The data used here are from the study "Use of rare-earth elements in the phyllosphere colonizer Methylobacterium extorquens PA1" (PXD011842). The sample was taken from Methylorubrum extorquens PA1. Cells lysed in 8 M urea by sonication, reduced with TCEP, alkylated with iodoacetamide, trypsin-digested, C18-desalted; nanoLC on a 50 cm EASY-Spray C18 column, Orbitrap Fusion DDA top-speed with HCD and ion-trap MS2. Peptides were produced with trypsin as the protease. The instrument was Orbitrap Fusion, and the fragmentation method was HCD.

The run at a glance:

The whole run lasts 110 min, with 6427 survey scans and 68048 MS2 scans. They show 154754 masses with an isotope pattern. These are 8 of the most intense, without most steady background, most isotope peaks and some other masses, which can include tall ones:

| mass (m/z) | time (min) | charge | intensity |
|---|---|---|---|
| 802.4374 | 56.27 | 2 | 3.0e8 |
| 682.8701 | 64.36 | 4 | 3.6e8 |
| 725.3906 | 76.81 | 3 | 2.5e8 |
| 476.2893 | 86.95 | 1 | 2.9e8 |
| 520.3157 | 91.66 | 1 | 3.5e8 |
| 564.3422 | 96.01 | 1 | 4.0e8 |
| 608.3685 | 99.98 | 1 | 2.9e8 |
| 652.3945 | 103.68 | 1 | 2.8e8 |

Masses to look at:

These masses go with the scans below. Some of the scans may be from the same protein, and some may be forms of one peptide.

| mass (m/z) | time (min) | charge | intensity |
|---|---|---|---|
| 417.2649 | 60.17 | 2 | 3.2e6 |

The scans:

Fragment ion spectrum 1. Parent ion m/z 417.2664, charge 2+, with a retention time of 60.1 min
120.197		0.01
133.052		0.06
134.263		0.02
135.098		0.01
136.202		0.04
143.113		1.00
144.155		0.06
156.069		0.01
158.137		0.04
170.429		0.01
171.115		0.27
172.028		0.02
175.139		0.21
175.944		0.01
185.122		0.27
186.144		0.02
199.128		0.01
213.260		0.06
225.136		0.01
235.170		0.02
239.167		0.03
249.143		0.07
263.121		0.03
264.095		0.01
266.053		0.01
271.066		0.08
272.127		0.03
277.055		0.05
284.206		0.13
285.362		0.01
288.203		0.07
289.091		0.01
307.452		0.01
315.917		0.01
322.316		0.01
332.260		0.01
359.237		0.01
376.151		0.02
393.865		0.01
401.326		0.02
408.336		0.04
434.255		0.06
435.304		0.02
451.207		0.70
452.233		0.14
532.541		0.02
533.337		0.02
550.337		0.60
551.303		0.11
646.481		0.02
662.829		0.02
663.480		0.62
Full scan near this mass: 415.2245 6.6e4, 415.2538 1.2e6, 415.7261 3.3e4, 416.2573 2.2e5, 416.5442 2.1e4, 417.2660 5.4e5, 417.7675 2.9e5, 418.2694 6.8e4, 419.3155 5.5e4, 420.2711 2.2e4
Shortlist:
#1 GILVYLR, 95%
Source protein: 3,4-dihydroxy-2-butanone 4-phosphate synthase (ribAB, A0A2N9APT2, Methylorubrum extorquens)
Fragment assignments: a2 (143.113), b2 (171.115), b3 (284.206), y2 (288.203), y3-NH3 (434.255), y4 (550.337)

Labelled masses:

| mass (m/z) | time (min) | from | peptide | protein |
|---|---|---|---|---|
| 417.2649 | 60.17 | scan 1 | GILVYLR | ribAB |